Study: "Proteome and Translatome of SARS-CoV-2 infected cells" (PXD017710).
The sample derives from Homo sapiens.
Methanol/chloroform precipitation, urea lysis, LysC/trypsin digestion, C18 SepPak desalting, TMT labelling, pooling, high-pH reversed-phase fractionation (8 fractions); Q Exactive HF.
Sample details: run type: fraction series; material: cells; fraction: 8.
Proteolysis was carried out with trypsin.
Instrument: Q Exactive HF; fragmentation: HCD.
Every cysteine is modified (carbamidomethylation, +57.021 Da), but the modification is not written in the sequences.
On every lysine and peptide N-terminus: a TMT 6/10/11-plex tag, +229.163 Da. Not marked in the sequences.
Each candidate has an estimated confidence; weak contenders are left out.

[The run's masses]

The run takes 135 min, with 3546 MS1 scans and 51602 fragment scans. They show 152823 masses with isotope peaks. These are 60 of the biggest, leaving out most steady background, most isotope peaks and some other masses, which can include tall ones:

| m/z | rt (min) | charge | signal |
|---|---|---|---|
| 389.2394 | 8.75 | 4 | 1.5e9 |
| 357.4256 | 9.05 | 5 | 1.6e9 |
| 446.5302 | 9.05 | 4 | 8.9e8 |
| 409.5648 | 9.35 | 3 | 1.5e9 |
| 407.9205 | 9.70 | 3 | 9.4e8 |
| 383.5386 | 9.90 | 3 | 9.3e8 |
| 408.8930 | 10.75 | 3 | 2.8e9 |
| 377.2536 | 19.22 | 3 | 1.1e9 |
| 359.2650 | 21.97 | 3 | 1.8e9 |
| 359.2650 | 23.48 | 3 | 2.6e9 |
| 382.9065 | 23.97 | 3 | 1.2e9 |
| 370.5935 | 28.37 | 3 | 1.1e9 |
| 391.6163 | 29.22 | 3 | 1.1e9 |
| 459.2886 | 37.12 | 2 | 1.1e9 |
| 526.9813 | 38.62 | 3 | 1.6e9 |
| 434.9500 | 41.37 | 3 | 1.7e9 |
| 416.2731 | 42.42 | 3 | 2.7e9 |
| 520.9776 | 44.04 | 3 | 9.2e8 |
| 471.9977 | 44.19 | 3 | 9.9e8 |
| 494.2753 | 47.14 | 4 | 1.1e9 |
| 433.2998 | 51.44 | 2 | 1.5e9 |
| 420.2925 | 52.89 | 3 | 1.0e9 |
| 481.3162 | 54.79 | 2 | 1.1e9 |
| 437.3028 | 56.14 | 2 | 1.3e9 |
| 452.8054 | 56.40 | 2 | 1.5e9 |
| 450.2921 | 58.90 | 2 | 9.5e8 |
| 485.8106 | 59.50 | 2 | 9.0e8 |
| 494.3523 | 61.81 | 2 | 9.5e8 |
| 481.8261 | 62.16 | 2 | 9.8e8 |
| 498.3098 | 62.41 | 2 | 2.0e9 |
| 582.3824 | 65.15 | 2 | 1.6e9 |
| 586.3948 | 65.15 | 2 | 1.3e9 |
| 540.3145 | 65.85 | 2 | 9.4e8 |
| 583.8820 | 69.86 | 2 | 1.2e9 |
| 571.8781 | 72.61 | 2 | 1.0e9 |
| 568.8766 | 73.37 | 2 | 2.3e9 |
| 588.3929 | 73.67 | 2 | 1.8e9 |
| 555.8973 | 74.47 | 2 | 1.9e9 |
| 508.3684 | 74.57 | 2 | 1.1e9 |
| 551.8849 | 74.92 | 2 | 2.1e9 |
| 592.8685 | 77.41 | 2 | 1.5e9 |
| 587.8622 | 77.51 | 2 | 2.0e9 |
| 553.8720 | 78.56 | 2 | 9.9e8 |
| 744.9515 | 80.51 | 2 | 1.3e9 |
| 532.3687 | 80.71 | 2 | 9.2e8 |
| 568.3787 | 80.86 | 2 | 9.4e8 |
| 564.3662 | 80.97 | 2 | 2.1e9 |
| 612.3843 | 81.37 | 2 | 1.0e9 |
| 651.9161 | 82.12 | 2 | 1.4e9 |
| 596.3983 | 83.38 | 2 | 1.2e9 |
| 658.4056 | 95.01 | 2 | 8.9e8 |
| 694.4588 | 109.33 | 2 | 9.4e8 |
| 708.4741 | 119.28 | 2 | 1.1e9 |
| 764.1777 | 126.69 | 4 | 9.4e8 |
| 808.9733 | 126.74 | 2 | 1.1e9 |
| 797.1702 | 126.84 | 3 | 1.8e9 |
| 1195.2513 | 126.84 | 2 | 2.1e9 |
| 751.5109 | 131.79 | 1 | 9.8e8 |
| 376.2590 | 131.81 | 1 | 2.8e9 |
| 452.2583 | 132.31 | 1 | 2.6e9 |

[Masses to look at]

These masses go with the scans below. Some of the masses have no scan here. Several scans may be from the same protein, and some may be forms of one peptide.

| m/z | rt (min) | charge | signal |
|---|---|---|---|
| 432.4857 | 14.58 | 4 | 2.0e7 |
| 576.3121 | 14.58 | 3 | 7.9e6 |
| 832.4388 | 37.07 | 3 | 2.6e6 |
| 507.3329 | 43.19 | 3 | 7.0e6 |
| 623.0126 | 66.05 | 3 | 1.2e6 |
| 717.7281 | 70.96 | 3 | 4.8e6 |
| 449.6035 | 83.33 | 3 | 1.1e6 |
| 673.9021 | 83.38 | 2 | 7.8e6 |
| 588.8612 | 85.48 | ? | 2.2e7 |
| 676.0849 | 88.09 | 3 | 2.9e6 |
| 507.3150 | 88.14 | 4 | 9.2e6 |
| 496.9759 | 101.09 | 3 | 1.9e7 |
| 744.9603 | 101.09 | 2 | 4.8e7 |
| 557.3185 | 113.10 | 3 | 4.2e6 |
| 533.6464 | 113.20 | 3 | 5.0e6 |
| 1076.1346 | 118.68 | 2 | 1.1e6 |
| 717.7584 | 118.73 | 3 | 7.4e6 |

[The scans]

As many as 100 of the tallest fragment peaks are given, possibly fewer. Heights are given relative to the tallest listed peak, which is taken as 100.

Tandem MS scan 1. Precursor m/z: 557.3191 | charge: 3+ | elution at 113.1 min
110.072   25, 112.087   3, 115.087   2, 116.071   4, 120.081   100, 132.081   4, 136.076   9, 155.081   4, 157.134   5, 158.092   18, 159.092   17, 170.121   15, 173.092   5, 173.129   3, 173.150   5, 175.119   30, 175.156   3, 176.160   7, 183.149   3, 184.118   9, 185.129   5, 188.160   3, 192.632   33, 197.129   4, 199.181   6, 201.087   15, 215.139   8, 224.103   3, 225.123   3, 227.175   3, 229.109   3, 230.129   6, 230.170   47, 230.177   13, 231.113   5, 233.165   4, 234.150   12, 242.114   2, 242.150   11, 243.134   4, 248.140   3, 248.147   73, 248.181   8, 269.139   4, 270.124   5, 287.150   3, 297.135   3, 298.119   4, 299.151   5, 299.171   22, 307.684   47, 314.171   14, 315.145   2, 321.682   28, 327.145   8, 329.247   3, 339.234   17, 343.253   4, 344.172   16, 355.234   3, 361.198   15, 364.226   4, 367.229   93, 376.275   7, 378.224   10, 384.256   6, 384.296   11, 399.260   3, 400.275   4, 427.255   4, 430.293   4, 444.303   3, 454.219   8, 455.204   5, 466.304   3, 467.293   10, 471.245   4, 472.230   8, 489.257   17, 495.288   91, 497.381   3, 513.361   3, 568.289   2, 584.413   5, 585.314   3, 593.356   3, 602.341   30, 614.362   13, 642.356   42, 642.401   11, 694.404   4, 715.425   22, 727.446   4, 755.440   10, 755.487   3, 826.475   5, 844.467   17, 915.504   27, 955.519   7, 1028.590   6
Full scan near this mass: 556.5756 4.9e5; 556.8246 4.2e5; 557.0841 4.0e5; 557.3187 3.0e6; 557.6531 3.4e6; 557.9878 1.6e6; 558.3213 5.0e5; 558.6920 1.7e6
Suggested sequence: HQFLAEILQWR, probability 0.99
Source protein: Disco-interacting protein 2 homolog B (DIP2B, Q9P265)
Labelled peaks:
175.119 y1
361.198 y2
489.257 y3
602.341 y4
715.425 y5
844.467 y6
915.504 y7
1028.590 y8
367.229 b1
184.118 b1++
495.288 b2
248.147 b2++
642.356 b3
321.682 b3++
755.440 b4
378.224 b4++
826.475 b5
955.519 b6
158.092 y1-NH3
344.172 y2-NH3
471.245 y3-H2O
472.230 y3-NH3
585.314 y4-NH3
339.234 a1
467.293 a2
614.362 a3
727.446 a4
157.134 internal-LA-CO
173.092 internal-AE-CO
185.129 internal-LA
199.181 internal-IL-CO
201.087 internal-AE
215.139 internal-EI-CO
225.123 internal-EI-H2O
227.175 internal-IL
242.150 internal-LQ
243.134 internal-EI
287.150 internal-QW-CO
314.171 internal-LAE
315.145 internal-QW
355.234 internal-ILQ
427.255 internal-LAEI
110.072 imm(H)
112.087 imm(R-NH3)
120.081 imm(F)
159.092 imm(W)
230.170 tag ion

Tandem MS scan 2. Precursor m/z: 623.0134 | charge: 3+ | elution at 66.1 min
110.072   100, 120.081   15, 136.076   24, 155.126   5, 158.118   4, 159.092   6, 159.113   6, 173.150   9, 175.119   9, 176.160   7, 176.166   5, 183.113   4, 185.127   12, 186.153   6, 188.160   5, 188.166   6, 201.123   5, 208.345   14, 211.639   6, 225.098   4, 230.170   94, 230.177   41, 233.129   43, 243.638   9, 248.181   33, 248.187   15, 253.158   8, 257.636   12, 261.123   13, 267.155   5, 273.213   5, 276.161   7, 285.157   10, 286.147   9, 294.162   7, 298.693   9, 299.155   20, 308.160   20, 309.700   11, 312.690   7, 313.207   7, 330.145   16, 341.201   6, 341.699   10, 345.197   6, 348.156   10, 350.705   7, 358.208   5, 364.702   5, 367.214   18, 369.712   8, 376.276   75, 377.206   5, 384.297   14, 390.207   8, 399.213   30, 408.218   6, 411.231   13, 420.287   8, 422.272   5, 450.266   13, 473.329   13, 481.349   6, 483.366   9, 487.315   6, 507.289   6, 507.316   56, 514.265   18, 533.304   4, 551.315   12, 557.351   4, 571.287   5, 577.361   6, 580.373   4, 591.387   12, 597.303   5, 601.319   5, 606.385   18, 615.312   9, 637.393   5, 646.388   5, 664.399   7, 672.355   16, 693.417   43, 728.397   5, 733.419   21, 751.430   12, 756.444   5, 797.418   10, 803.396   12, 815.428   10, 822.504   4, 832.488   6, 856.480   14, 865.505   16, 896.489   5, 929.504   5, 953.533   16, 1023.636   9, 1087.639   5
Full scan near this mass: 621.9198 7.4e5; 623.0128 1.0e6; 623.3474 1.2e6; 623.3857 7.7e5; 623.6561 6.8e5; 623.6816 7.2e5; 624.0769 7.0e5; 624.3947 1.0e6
Suggested sequence: M[Oxidation]HTISVPYSVMK, probability 0.99
Source protein: Disco-interacting protein 2 homolog B (DIP2B, Q9P265)
Labelled peaks:
376.276 y1
507.316 y2
606.385 y3
693.417 y4
856.480 y5
953.533 y6
377.206 b1
514.265 b2
257.636 b2++
615.312 b3
308.160 b3++
728.397 b4
364.702 b4++
815.428 b5
408.218 b5++
450.266 b2-CH4SO
551.315 b3-CH4SO
597.303 b3-H2O
299.155 b3-H2O++
664.399 b4-CH4SO
751.430 b5-CH4SO
797.418 b5-H2O
399.213 b5-H2O++
896.489 b6-H2O
330.145 internal-PYS-H2O
348.156 internal-PYS
110.072 imm(H)
136.076 imm(Y)
230.170 tag ion

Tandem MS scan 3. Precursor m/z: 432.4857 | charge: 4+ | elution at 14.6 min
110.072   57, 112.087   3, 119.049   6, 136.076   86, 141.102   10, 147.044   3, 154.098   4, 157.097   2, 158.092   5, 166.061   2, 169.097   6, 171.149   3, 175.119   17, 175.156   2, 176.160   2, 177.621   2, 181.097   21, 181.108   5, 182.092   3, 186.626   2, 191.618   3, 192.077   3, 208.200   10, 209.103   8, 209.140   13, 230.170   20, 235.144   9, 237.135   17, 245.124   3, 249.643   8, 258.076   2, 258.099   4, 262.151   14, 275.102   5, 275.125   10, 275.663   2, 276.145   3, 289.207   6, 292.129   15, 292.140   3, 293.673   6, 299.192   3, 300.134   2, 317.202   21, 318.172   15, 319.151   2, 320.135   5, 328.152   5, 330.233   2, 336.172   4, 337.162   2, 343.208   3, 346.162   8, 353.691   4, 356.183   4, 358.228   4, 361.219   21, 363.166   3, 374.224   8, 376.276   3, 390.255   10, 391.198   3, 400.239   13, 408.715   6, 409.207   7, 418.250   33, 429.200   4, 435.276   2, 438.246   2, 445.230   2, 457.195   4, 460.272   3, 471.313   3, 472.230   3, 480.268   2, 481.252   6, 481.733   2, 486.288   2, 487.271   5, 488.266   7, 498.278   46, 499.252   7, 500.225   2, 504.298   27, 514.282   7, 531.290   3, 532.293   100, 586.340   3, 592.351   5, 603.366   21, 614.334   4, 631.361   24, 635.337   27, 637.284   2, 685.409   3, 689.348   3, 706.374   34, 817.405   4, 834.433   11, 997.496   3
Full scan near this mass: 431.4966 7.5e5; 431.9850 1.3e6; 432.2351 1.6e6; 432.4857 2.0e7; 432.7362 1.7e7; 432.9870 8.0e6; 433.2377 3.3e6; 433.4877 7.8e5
Suggested sequence: STNVVYQAHHVSR, probability 0.99
Source protein: Bifunctional 3'-phosphoadenosine 5'-phosphosulfate synthase 2 (PAPSS2, O95340)
Labelled peaks:
175.119 y1
262.151 y2
361.219 y3
498.278 y4
249.643 y4++
635.337 y5
318.172 y5++
706.374 y6
353.691 y6++
834.433 y7
997.496 y8
499.252 y8++
317.202 b1
418.250 b2
532.293 b3
631.361 b4
158.092 y1-NH3
245.124 y2-NH3
343.208 y3-H2O
480.268 y4-H2O
481.252 y4-NH3
689.348 y6-NH3
817.405 y7-NH3
408.715 y7-H2O++
409.207 y7-NH3++
400.239 b2-H2O
514.282 b3-H2O
614.334 b4-NH3
289.207 a1
390.255 a2
504.298 a3
603.366 a4
181.108 internal-AH-CO
209.103 internal-AH
209.140 internal-HV-CO
237.135 internal-HV
275.125 internal-HH
292.129 internal-YQ
337.162 internal-QAH
346.162 internal-AHH
363.166 internal-YQA
391.198 internal-VYQ
445.230 internal-AHHV
500.225 internal-YQAH
110.072 imm(H)
112.087 imm(R-NH3)
136.076 imm(Y)
230.170 tag ion

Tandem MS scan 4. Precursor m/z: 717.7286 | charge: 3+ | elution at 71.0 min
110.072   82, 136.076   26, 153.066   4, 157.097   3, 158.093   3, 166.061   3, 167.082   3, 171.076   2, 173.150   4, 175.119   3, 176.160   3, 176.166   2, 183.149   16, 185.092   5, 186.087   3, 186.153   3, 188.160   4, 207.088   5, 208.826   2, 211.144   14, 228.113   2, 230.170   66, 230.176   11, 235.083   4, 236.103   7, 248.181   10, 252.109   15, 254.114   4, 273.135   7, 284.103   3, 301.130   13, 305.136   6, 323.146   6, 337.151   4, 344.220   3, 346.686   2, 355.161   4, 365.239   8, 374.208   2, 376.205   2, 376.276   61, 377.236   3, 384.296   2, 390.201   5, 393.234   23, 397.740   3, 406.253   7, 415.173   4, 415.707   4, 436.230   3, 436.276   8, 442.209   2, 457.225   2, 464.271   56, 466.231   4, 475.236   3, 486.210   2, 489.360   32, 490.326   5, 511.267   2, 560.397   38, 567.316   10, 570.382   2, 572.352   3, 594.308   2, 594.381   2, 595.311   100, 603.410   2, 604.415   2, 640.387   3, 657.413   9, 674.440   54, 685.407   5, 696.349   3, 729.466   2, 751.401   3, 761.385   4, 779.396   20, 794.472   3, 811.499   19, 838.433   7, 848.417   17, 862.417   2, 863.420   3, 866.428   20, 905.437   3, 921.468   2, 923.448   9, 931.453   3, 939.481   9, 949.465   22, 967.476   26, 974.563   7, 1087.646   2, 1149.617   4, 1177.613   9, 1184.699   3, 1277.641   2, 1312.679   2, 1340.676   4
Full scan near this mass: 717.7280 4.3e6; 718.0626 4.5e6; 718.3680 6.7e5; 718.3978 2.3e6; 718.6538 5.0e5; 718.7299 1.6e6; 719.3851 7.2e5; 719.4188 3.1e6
Suggested sequence: YAMPSSTPLYHNAIK, probability 0.99
Source protein: B-cell CLL/lymphoma 9-like protein (BCL9L, Q86UU0)
Labelled peaks:
376.276 y1
489.360 y2
560.397 y3
674.440 y4
811.499 y5
406.253 y5++
974.563 y6
1087.646 y7
1184.699 y8
393.234 b1
464.271 b2
595.311 b3
779.396 b5
866.428 b6
967.476 b7
1177.613 b9
1340.676 b10
657.413 y4-NH3
794.472 y5-NH3
397.740 y5-NH3++
761.385 b5-H2O
848.417 b6-H2O
949.465 b7-H2O
365.239 a1
436.276 a2
567.316 a3
751.401 a5
838.433 a6
939.481 a7
1149.617 a9
1312.679 a10
157.097 internal-PS-CO
158.093 internal-NA-CO
167.082 internal-PS-H2O
183.149 internal-PL-CO
185.092 internal-PS
186.087 internal-NA
211.144 internal-PL
252.109 internal-HN
273.135 internal-YH-CO
301.130 internal-YH
323.146 internal-HNA
374.208 internal-PLY
415.173 internal-YHN
436.230 internal-HNAI
486.210 internal-YHNA
511.267 internal-PLYH
696.349 internal-PLYHNA
110.072 imm(H)
136.076 imm(Y)
230.170 tag ion

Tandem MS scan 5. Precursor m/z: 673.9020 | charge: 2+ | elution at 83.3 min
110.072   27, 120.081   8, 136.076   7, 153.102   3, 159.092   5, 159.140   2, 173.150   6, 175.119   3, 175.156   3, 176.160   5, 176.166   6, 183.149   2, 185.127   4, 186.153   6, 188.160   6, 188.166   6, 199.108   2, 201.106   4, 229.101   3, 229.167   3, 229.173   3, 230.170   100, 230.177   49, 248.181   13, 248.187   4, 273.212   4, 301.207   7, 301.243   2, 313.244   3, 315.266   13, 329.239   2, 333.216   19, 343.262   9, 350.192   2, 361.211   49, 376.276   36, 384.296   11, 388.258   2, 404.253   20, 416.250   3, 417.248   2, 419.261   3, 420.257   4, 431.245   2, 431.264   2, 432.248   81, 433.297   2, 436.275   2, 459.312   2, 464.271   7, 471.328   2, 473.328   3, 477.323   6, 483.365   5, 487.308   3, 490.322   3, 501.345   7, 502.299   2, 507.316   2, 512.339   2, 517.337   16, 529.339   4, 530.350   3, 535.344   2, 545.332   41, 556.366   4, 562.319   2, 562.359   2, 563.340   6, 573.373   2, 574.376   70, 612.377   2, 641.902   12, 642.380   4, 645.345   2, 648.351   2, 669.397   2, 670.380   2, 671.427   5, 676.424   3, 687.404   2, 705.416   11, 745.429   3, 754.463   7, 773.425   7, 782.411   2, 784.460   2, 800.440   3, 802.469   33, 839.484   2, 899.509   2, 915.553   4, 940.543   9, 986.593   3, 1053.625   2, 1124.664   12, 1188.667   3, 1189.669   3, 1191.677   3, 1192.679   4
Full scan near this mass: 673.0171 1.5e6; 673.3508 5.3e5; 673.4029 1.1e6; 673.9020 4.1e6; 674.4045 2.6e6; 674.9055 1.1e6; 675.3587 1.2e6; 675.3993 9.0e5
Suggested sequence: MALPMPTK, probability 0.99
Source protein: Disco-interacting protein 2 homolog B (DIP2B, Q9P265)
Labelled peaks:
376.276 y1
477.323 y2
574.376 y3
705.416 y4
802.469 y5
915.553 y6
986.593 y7
361.211 b1
432.248 b2
545.332 b3
642.380 b4
773.425 b5
459.312 y2-H2O
556.366 y3-H2O
687.404 y4-H2O
784.460 y5-H2O
333.216 a1
404.253 a2
517.337 a3
745.429 a5
185.127 internal-AL
199.108 internal-PT
201.106 internal-PM-CO
229.101 internal-PM
230.170 tag ion

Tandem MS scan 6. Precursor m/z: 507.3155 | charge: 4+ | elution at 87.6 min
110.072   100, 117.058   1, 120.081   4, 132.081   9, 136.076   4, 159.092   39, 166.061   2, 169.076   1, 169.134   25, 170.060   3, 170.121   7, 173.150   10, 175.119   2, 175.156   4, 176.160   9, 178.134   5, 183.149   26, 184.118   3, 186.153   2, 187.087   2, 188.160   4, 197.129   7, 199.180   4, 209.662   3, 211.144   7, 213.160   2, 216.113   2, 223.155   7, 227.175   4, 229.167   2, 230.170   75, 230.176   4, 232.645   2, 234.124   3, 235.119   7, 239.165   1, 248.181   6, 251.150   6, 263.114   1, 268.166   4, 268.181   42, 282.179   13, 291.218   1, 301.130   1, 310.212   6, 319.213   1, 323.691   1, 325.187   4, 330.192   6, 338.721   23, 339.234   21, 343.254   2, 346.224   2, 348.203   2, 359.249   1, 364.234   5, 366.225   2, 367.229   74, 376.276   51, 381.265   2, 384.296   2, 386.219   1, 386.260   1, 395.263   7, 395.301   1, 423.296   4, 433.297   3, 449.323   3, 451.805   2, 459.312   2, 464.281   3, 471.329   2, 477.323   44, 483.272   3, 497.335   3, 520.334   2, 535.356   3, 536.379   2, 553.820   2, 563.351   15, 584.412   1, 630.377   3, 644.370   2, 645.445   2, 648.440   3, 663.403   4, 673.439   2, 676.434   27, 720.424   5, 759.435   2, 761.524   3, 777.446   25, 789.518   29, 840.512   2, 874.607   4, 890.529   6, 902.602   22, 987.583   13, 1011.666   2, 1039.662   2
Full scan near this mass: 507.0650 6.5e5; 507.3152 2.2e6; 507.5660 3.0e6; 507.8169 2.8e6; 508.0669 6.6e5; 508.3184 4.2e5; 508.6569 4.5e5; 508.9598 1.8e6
Suggested sequence: HPVLLLHPLGGWTK, probability 0.99
Source protein: Bifunctional 3'-phosphoadenosine 5'-phosphosulfate synthase 2 (PAPSS2, O95340)
Labelled peaks:
376.276 y1
477.323 y2
239.165 y2++
663.403 y3
720.424 y4
777.446 y5
890.529 y6
987.583 y7
367.229 b1
184.118 b1++
464.281 b2
232.645 b2++
563.351 b3
282.179 b3++
676.434 b4
338.721 b4++
789.518 b5
395.263 b5++
902.602 b6
451.805 b6++
1039.662 b7
520.334 b7++
359.249 y1-NH3
459.312 y2-H2O
323.691 y3-NH3++
759.435 y5-H2O
553.820 y8-H2O++
386.260 b5-H2O++
339.234 a1
535.356 a3
648.440 a4
761.524 a5
874.607 a6
1011.666 a7
169.134 internal-PV-CO
183.149 internal-PL-CO
197.129 internal-PV
199.180 internal-LL-CO
211.144 internal-PL
213.160 internal-VL
223.155 internal-LH-CO
227.175 internal-LL
235.119 internal-HP
251.150 internal-LH
268.166 internal-PLG
301.130 internal-GGW
310.212 internal-PVL
325.187 internal-PLGG
348.203 internal-LHP
364.234 internal-LLH
423.296 internal-PVLL
536.379 internal-PVLLL
673.439 internal-PVLLLH
110.072 imm(H)
159.092 imm(W)
230.170 tag ion

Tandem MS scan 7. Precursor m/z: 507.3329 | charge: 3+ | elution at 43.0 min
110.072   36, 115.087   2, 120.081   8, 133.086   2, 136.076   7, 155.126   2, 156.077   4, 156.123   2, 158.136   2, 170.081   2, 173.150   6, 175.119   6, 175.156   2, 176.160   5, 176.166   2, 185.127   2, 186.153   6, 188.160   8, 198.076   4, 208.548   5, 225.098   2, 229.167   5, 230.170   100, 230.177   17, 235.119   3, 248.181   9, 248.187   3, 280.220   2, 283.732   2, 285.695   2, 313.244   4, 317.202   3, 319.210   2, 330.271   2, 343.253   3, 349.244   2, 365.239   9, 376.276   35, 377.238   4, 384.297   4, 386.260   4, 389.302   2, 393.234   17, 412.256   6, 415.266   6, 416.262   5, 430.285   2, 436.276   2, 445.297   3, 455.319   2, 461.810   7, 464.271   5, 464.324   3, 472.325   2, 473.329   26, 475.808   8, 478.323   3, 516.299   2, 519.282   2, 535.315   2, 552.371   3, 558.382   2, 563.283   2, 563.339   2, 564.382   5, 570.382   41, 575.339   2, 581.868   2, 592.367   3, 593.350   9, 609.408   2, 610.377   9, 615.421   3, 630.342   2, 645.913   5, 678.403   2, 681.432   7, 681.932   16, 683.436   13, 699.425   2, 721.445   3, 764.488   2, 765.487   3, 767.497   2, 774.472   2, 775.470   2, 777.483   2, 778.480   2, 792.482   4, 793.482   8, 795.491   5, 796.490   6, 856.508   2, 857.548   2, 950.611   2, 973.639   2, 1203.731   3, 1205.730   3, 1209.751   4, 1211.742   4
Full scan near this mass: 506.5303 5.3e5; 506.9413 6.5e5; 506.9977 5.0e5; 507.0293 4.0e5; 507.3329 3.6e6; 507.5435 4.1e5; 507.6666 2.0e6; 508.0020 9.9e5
Suggested sequence: YLSKPPK, probability 0.95
Source protein: Disco-interacting protein 2 homolog B (DIP2B, Q9P265)
Labelled peaks:
376.276 y1
473.329 y2
570.382 y3
285.695 y3++
464.324 y4++
564.382 y6++
393.234 b1
593.350 b3
950.611 b4
475.808 b4++
455.319 y2-H2O
552.371 y3-H2O
575.339 b3-H2O
365.239 a1
478.323 a2
558.382 internal-LSK
136.076 imm(Y)
230.170 tag ion

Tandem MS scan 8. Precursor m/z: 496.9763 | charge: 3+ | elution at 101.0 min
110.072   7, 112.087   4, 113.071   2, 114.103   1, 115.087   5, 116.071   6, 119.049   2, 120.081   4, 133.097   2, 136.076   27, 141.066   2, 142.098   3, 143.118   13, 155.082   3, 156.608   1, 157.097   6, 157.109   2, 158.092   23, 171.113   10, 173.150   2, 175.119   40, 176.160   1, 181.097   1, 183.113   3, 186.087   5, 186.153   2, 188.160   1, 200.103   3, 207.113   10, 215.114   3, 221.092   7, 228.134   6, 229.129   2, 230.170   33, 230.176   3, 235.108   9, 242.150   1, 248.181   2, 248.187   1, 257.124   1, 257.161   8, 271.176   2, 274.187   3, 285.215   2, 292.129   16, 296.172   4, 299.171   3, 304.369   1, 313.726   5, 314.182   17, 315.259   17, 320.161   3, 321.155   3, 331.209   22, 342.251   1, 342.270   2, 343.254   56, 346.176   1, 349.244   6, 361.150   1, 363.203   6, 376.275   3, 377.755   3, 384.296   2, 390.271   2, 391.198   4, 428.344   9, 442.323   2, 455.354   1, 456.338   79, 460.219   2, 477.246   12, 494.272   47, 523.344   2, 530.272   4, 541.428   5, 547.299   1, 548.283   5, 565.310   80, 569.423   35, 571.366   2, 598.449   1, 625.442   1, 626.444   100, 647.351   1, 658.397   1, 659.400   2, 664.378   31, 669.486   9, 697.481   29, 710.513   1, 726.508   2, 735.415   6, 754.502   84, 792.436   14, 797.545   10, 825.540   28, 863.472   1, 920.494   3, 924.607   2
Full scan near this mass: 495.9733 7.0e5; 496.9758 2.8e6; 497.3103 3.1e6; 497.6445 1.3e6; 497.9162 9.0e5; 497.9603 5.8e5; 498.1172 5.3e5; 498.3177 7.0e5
Suggested sequence: LLLGAGAVAYGVR, probability 0.99
Source protein: Prohibitin-2 (PHB2, Q99623)
Labelled peaks:
175.119 y1
274.187 y2
331.209 y3
494.272 y4
565.310 y5
664.378 y6
735.415 y7
792.436 y8
863.472 y9
920.494 y10
343.254 b1
456.338 b2
569.423 b3
626.444 b4
697.481 b5
754.502 b6
825.540 b7
924.607 b8
157.109 y1-H2O
158.092 y1-NH3
257.161 y2-NH3
314.182 y3-NH3
477.246 y4-NH3
548.283 y5-NH3
647.351 y6-NH3
315.259 a1
428.344 a2
541.428 a3
598.449 a4
669.486 a5
726.508 a6
797.545 a7
143.118 internal-LG-CO
157.097 internal-GV
171.113 internal-LG
186.087 internal-GAG
200.103 internal-AGA
207.113 internal-AY-CO
221.092 internal-YG
228.134 internal-GAV
235.108 internal-AY
242.150 internal-LGA
257.124 internal-GAGA
292.129 internal-AYG
299.171 internal-LGAG
320.161 internal-YGV
391.198 internal-VAYG
112.087 imm(R-NH3)
136.076 imm(Y)
230.170 tag ion

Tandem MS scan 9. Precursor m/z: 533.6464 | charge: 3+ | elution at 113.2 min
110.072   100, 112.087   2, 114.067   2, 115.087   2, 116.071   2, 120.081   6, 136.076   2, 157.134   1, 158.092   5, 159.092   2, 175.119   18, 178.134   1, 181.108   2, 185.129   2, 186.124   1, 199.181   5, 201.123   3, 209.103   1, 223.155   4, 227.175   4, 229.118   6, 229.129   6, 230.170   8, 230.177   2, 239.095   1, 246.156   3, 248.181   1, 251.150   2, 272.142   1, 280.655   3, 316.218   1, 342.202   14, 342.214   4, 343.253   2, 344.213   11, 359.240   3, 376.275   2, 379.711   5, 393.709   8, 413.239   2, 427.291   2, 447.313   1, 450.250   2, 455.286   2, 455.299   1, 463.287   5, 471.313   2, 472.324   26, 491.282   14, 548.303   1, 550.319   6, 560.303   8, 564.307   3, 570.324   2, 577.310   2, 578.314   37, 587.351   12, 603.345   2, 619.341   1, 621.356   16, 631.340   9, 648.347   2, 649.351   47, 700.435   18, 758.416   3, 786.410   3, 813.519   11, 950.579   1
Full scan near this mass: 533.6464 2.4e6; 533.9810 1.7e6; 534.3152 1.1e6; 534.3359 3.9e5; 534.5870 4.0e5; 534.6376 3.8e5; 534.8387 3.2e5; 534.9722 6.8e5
Suggested sequence: NFSAHLLDLLAR, probability 0.99
Source protein: Gamma-tubulin complex component 2 (TUBGCP2, Q9BSJ2)
Labelled peaks:
175.119 y1
246.156 y2
359.240 y3
472.324 y4
587.351 y5
700.435 y6
813.519 y7
950.579 y8
344.213 b1
491.282 b2
578.314 b3
649.351 b4
786.410 b5
393.709 b5++
450.250 b6++
564.307 b8++
158.092 y1-NH3
229.129 y2-NH3
342.214 y3-NH3
455.299 y4-NH3
570.324 y5-NH3
560.303 b3-H2O
631.340 b4-H2O
316.218 a1
463.287 a2
550.319 a3
621.356 a4
758.416 a5
157.134 internal-LA-CO
181.108 internal-AH-CO
185.129 internal-LA
199.181 internal-LL-CO
201.123 internal-LD-CO
209.103 internal-AH
223.155 internal-HL-CO
227.175 internal-LL
229.118 internal-LD
251.150 internal-HL
342.202 internal-LLD
413.239 internal-DLLA
455.286 internal-LLDL
110.072 imm(H)
112.087 imm(R-NH3)
120.081 imm(F)
230.170 tag ion

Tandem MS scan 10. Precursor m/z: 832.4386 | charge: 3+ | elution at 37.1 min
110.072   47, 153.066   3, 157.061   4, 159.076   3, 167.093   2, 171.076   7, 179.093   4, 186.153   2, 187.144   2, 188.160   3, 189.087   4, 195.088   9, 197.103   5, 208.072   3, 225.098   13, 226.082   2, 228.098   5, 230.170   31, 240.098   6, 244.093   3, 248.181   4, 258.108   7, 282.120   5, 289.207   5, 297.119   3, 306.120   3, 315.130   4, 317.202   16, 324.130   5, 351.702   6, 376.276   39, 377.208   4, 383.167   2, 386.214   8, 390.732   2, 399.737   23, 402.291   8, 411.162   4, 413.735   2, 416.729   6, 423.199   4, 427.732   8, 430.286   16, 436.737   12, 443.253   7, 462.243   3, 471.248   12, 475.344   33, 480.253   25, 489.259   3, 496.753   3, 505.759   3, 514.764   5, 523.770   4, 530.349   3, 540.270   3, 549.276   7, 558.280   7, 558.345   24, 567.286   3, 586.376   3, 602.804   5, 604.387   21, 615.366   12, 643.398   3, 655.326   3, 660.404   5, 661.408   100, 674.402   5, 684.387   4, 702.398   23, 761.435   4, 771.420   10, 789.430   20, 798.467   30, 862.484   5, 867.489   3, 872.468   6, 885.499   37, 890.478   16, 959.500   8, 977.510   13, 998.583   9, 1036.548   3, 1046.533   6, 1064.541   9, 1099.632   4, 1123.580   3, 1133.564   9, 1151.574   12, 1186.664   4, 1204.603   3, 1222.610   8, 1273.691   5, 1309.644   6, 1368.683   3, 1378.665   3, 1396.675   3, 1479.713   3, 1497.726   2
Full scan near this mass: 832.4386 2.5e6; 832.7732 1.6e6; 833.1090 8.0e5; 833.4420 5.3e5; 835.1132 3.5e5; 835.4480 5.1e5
Suggested sequence: SIQGSSTSSSASSTLSHGEVK, probability 0.99
Source protein: Disco-interacting protein 2 homolog B (DIP2B, Q9P265)
Labelled peaks:
376.276 y1
475.344 y2
604.387 y3
661.408 y4
798.467 y5
399.737 y5++
885.499 y6
443.253 y6++
998.583 y7
1099.632 y8
1186.664 y9
1273.691 y10
317.202 b1
430.286 b2
558.345 b3
615.366 b4
702.398 b5
789.430 b6
890.478 b7
977.510 b8
1064.541 b9
1151.574 b10
1222.610 b11
1309.644 b12
1396.675 b13
1497.726 b14
586.376 y3-H2O
643.398 y4-H2O
390.732 y5-H2O++
867.489 y6-H2O
684.387 b5-H2O
771.420 b6-H2O
872.468 b7-H2O
959.500 b8-H2O
1046.533 b9-H2O
1133.564 b10-H2O
1204.603 b11-H2O
1378.665 b13-H2O
1479.713 b14-H2O
289.207 a1
402.291 a2
530.349 a3
674.402 a5
761.435 a6
862.484 a7
1036.548 a9
1123.580 a10
1368.683 a13
159.076 internal-SA
167.093 internal-HG-CO
171.076 internal-ST-H2O
189.087 internal-ST
195.088 internal-HG
197.103 internal-SH-CO
225.098 internal-SH
282.120 internal-SHG
306.120 internal-HGE-H2O
324.130 internal-HGE
411.162 internal-SHGE
423.199 internal-HGEV
110.072 imm(H)
230.170 tag ion

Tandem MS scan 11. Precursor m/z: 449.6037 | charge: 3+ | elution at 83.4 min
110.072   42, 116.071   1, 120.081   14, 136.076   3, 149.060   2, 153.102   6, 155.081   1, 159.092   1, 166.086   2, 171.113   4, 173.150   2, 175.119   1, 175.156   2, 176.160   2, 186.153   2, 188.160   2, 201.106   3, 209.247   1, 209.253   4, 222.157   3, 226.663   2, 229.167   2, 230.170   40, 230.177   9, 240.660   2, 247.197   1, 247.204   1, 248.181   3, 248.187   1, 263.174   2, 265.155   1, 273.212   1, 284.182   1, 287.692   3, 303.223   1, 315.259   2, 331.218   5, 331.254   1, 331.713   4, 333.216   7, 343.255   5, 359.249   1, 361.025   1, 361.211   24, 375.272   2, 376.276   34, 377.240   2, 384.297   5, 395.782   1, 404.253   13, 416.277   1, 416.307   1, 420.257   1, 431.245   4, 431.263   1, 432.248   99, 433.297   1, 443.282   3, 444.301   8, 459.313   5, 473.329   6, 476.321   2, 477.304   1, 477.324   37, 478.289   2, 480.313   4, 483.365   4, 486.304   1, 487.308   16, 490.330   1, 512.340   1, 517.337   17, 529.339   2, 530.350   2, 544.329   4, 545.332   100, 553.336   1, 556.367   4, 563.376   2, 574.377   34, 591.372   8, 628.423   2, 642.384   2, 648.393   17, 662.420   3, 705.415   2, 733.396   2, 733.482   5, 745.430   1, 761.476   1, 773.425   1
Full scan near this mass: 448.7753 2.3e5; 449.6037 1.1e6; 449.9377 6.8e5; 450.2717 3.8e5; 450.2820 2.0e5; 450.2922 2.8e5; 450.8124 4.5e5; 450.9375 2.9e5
Same neutral mass as scan 5, at another charge and at about the same time. The peaks in common include scan 5's b2, b3, b4, b5, y1, y2, y3 and y4.
Suggested sequence: MALPMPTK, probability 0.99
Source protein: Disco-interacting protein 2 homolog B (DIP2B, Q9P265)
Labelled peaks:
376.276 y1
477.324 y2
574.377 y3
287.692 y3++
705.415 y4
361.211 b1
432.248 b2
545.332 b3
642.384 b4
773.425 b5
359.249 y1-NH3
459.313 y2-H2O
556.367 y3-H2O
333.216 a1
404.253 a2
517.337 a3
745.430 a5
230.170 tag ion

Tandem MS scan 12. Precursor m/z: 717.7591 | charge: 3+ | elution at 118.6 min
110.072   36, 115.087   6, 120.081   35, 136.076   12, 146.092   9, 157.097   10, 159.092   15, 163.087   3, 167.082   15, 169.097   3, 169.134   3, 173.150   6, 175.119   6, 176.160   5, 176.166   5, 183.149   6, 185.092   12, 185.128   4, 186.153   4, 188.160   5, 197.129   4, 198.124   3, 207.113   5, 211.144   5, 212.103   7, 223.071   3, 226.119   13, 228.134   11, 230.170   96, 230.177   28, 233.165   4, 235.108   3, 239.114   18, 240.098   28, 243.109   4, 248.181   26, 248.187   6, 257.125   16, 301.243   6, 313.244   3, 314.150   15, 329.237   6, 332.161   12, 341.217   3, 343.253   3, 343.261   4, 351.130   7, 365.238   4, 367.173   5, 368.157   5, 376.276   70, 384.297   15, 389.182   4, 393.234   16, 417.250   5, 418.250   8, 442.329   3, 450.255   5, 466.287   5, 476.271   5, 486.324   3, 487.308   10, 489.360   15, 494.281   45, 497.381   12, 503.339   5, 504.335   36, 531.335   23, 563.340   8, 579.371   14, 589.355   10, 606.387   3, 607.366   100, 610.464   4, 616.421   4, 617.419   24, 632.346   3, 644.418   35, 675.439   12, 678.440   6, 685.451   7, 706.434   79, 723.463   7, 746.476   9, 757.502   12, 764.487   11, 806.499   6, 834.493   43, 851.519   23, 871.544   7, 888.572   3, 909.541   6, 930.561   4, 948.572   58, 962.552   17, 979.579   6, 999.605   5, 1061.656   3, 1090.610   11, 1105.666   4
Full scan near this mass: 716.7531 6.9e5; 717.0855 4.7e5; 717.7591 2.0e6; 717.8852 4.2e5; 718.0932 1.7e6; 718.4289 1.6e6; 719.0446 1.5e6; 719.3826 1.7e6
Suggested sequence: YTIVQQQIPSFLQK, probability 0.99
Source protein: Gamma-tubulin complex component 2 (TUBGCP2, Q9BSJ2)
Labelled peaks:
376.276 y1
504.335 y2
617.419 y3
764.487 y4
851.519 y5
948.572 y6
1061.656 y7
531.335 y7++
393.234 b1
494.281 b2
607.366 b3
706.434 b4
834.493 b5
962.552 b6
1090.610 b7
486.324 y2-H2O
487.308 y2-NH3
746.476 y4-H2O
930.561 y6-H2O
476.271 b2-H2O
589.355 b3-H2O
365.238 a1
466.287 a2
579.371 a3
678.440 a4
806.499 a5
157.097 internal-PS-CO
167.082 internal-PS-H2O
183.149 internal-IP-CO
185.092 internal-PS
207.113 internal-SF-CO
211.144 internal-IP
228.134 internal-VQ
235.108 internal-SF
257.125 internal-QQ
314.150 internal-PSF-H2O
332.161 internal-PSF
341.217 internal-IVQ
120.081 imm(F)
136.076 imm(Y)
230.170 tag ion

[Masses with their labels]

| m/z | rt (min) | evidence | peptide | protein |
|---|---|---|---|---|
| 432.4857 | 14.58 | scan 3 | STNVVYQAHHVSR | PAPSS2 |
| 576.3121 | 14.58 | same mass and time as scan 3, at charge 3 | STNVVYQAHHVSR | PAPSS2 |
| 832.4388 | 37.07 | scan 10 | SIQGSSTSSSASSTLSHGEVK | DIP2B |
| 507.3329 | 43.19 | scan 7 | YLSKPPK | DIP2B |
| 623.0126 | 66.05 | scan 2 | M[Oxidation]HTISVPYSVMK | DIP2B |
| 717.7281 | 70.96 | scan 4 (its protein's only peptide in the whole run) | YAMPSSTPLYHNAIK | BCL9L (rests on one peptide) |
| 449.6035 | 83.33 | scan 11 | MALPMPTK | DIP2B |
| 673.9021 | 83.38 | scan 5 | MALPMPTK | DIP2B |
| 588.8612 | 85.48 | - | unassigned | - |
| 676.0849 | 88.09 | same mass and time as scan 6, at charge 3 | HPVLLLHPLGGWTK | PAPSS2 |
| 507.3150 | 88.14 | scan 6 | HPVLLLHPLGGWTK | PAPSS2 |
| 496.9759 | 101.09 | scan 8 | LLLGAGAVAYGVR | PHB2 |
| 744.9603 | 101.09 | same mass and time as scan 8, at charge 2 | LLLGAGAVAYGVR | PHB2 |
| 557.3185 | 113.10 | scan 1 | HQFLAEILQWR | DIP2B |
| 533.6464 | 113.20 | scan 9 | NFSAHLLDLLAR | TUBGCP2 |
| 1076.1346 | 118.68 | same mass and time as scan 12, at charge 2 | YTIVQQQIPSFLQK | TUBGCP2 |
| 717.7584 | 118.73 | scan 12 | YTIVQQQIPSFLQK | TUBGCP2 |

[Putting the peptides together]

- Scans 1, 2, 5, 7, 10 and 11: 5 peptides of Disco-interacting protein 2 homolog B (DIP2B, Q9P265). These scans cover residues 119-126, 178-198, 494-500, 579-590 and 988-998 of its 1576 residues.
- Scans 3 and 6: 2 peptides of Bifunctional 3'-phosphoadenosine 5'-phosphosulfate synthase 2 (PAPSS2, O95340). These scans cover residues 15-27 and 436-449 of its 614 residues.
- Scans 9 and 12: 2 peptides of Gamma-tubulin complex component 2 (TUBGCP2, Q9BSJ2). These scans cover residues 432-445 and 828-839 of its 902 residues.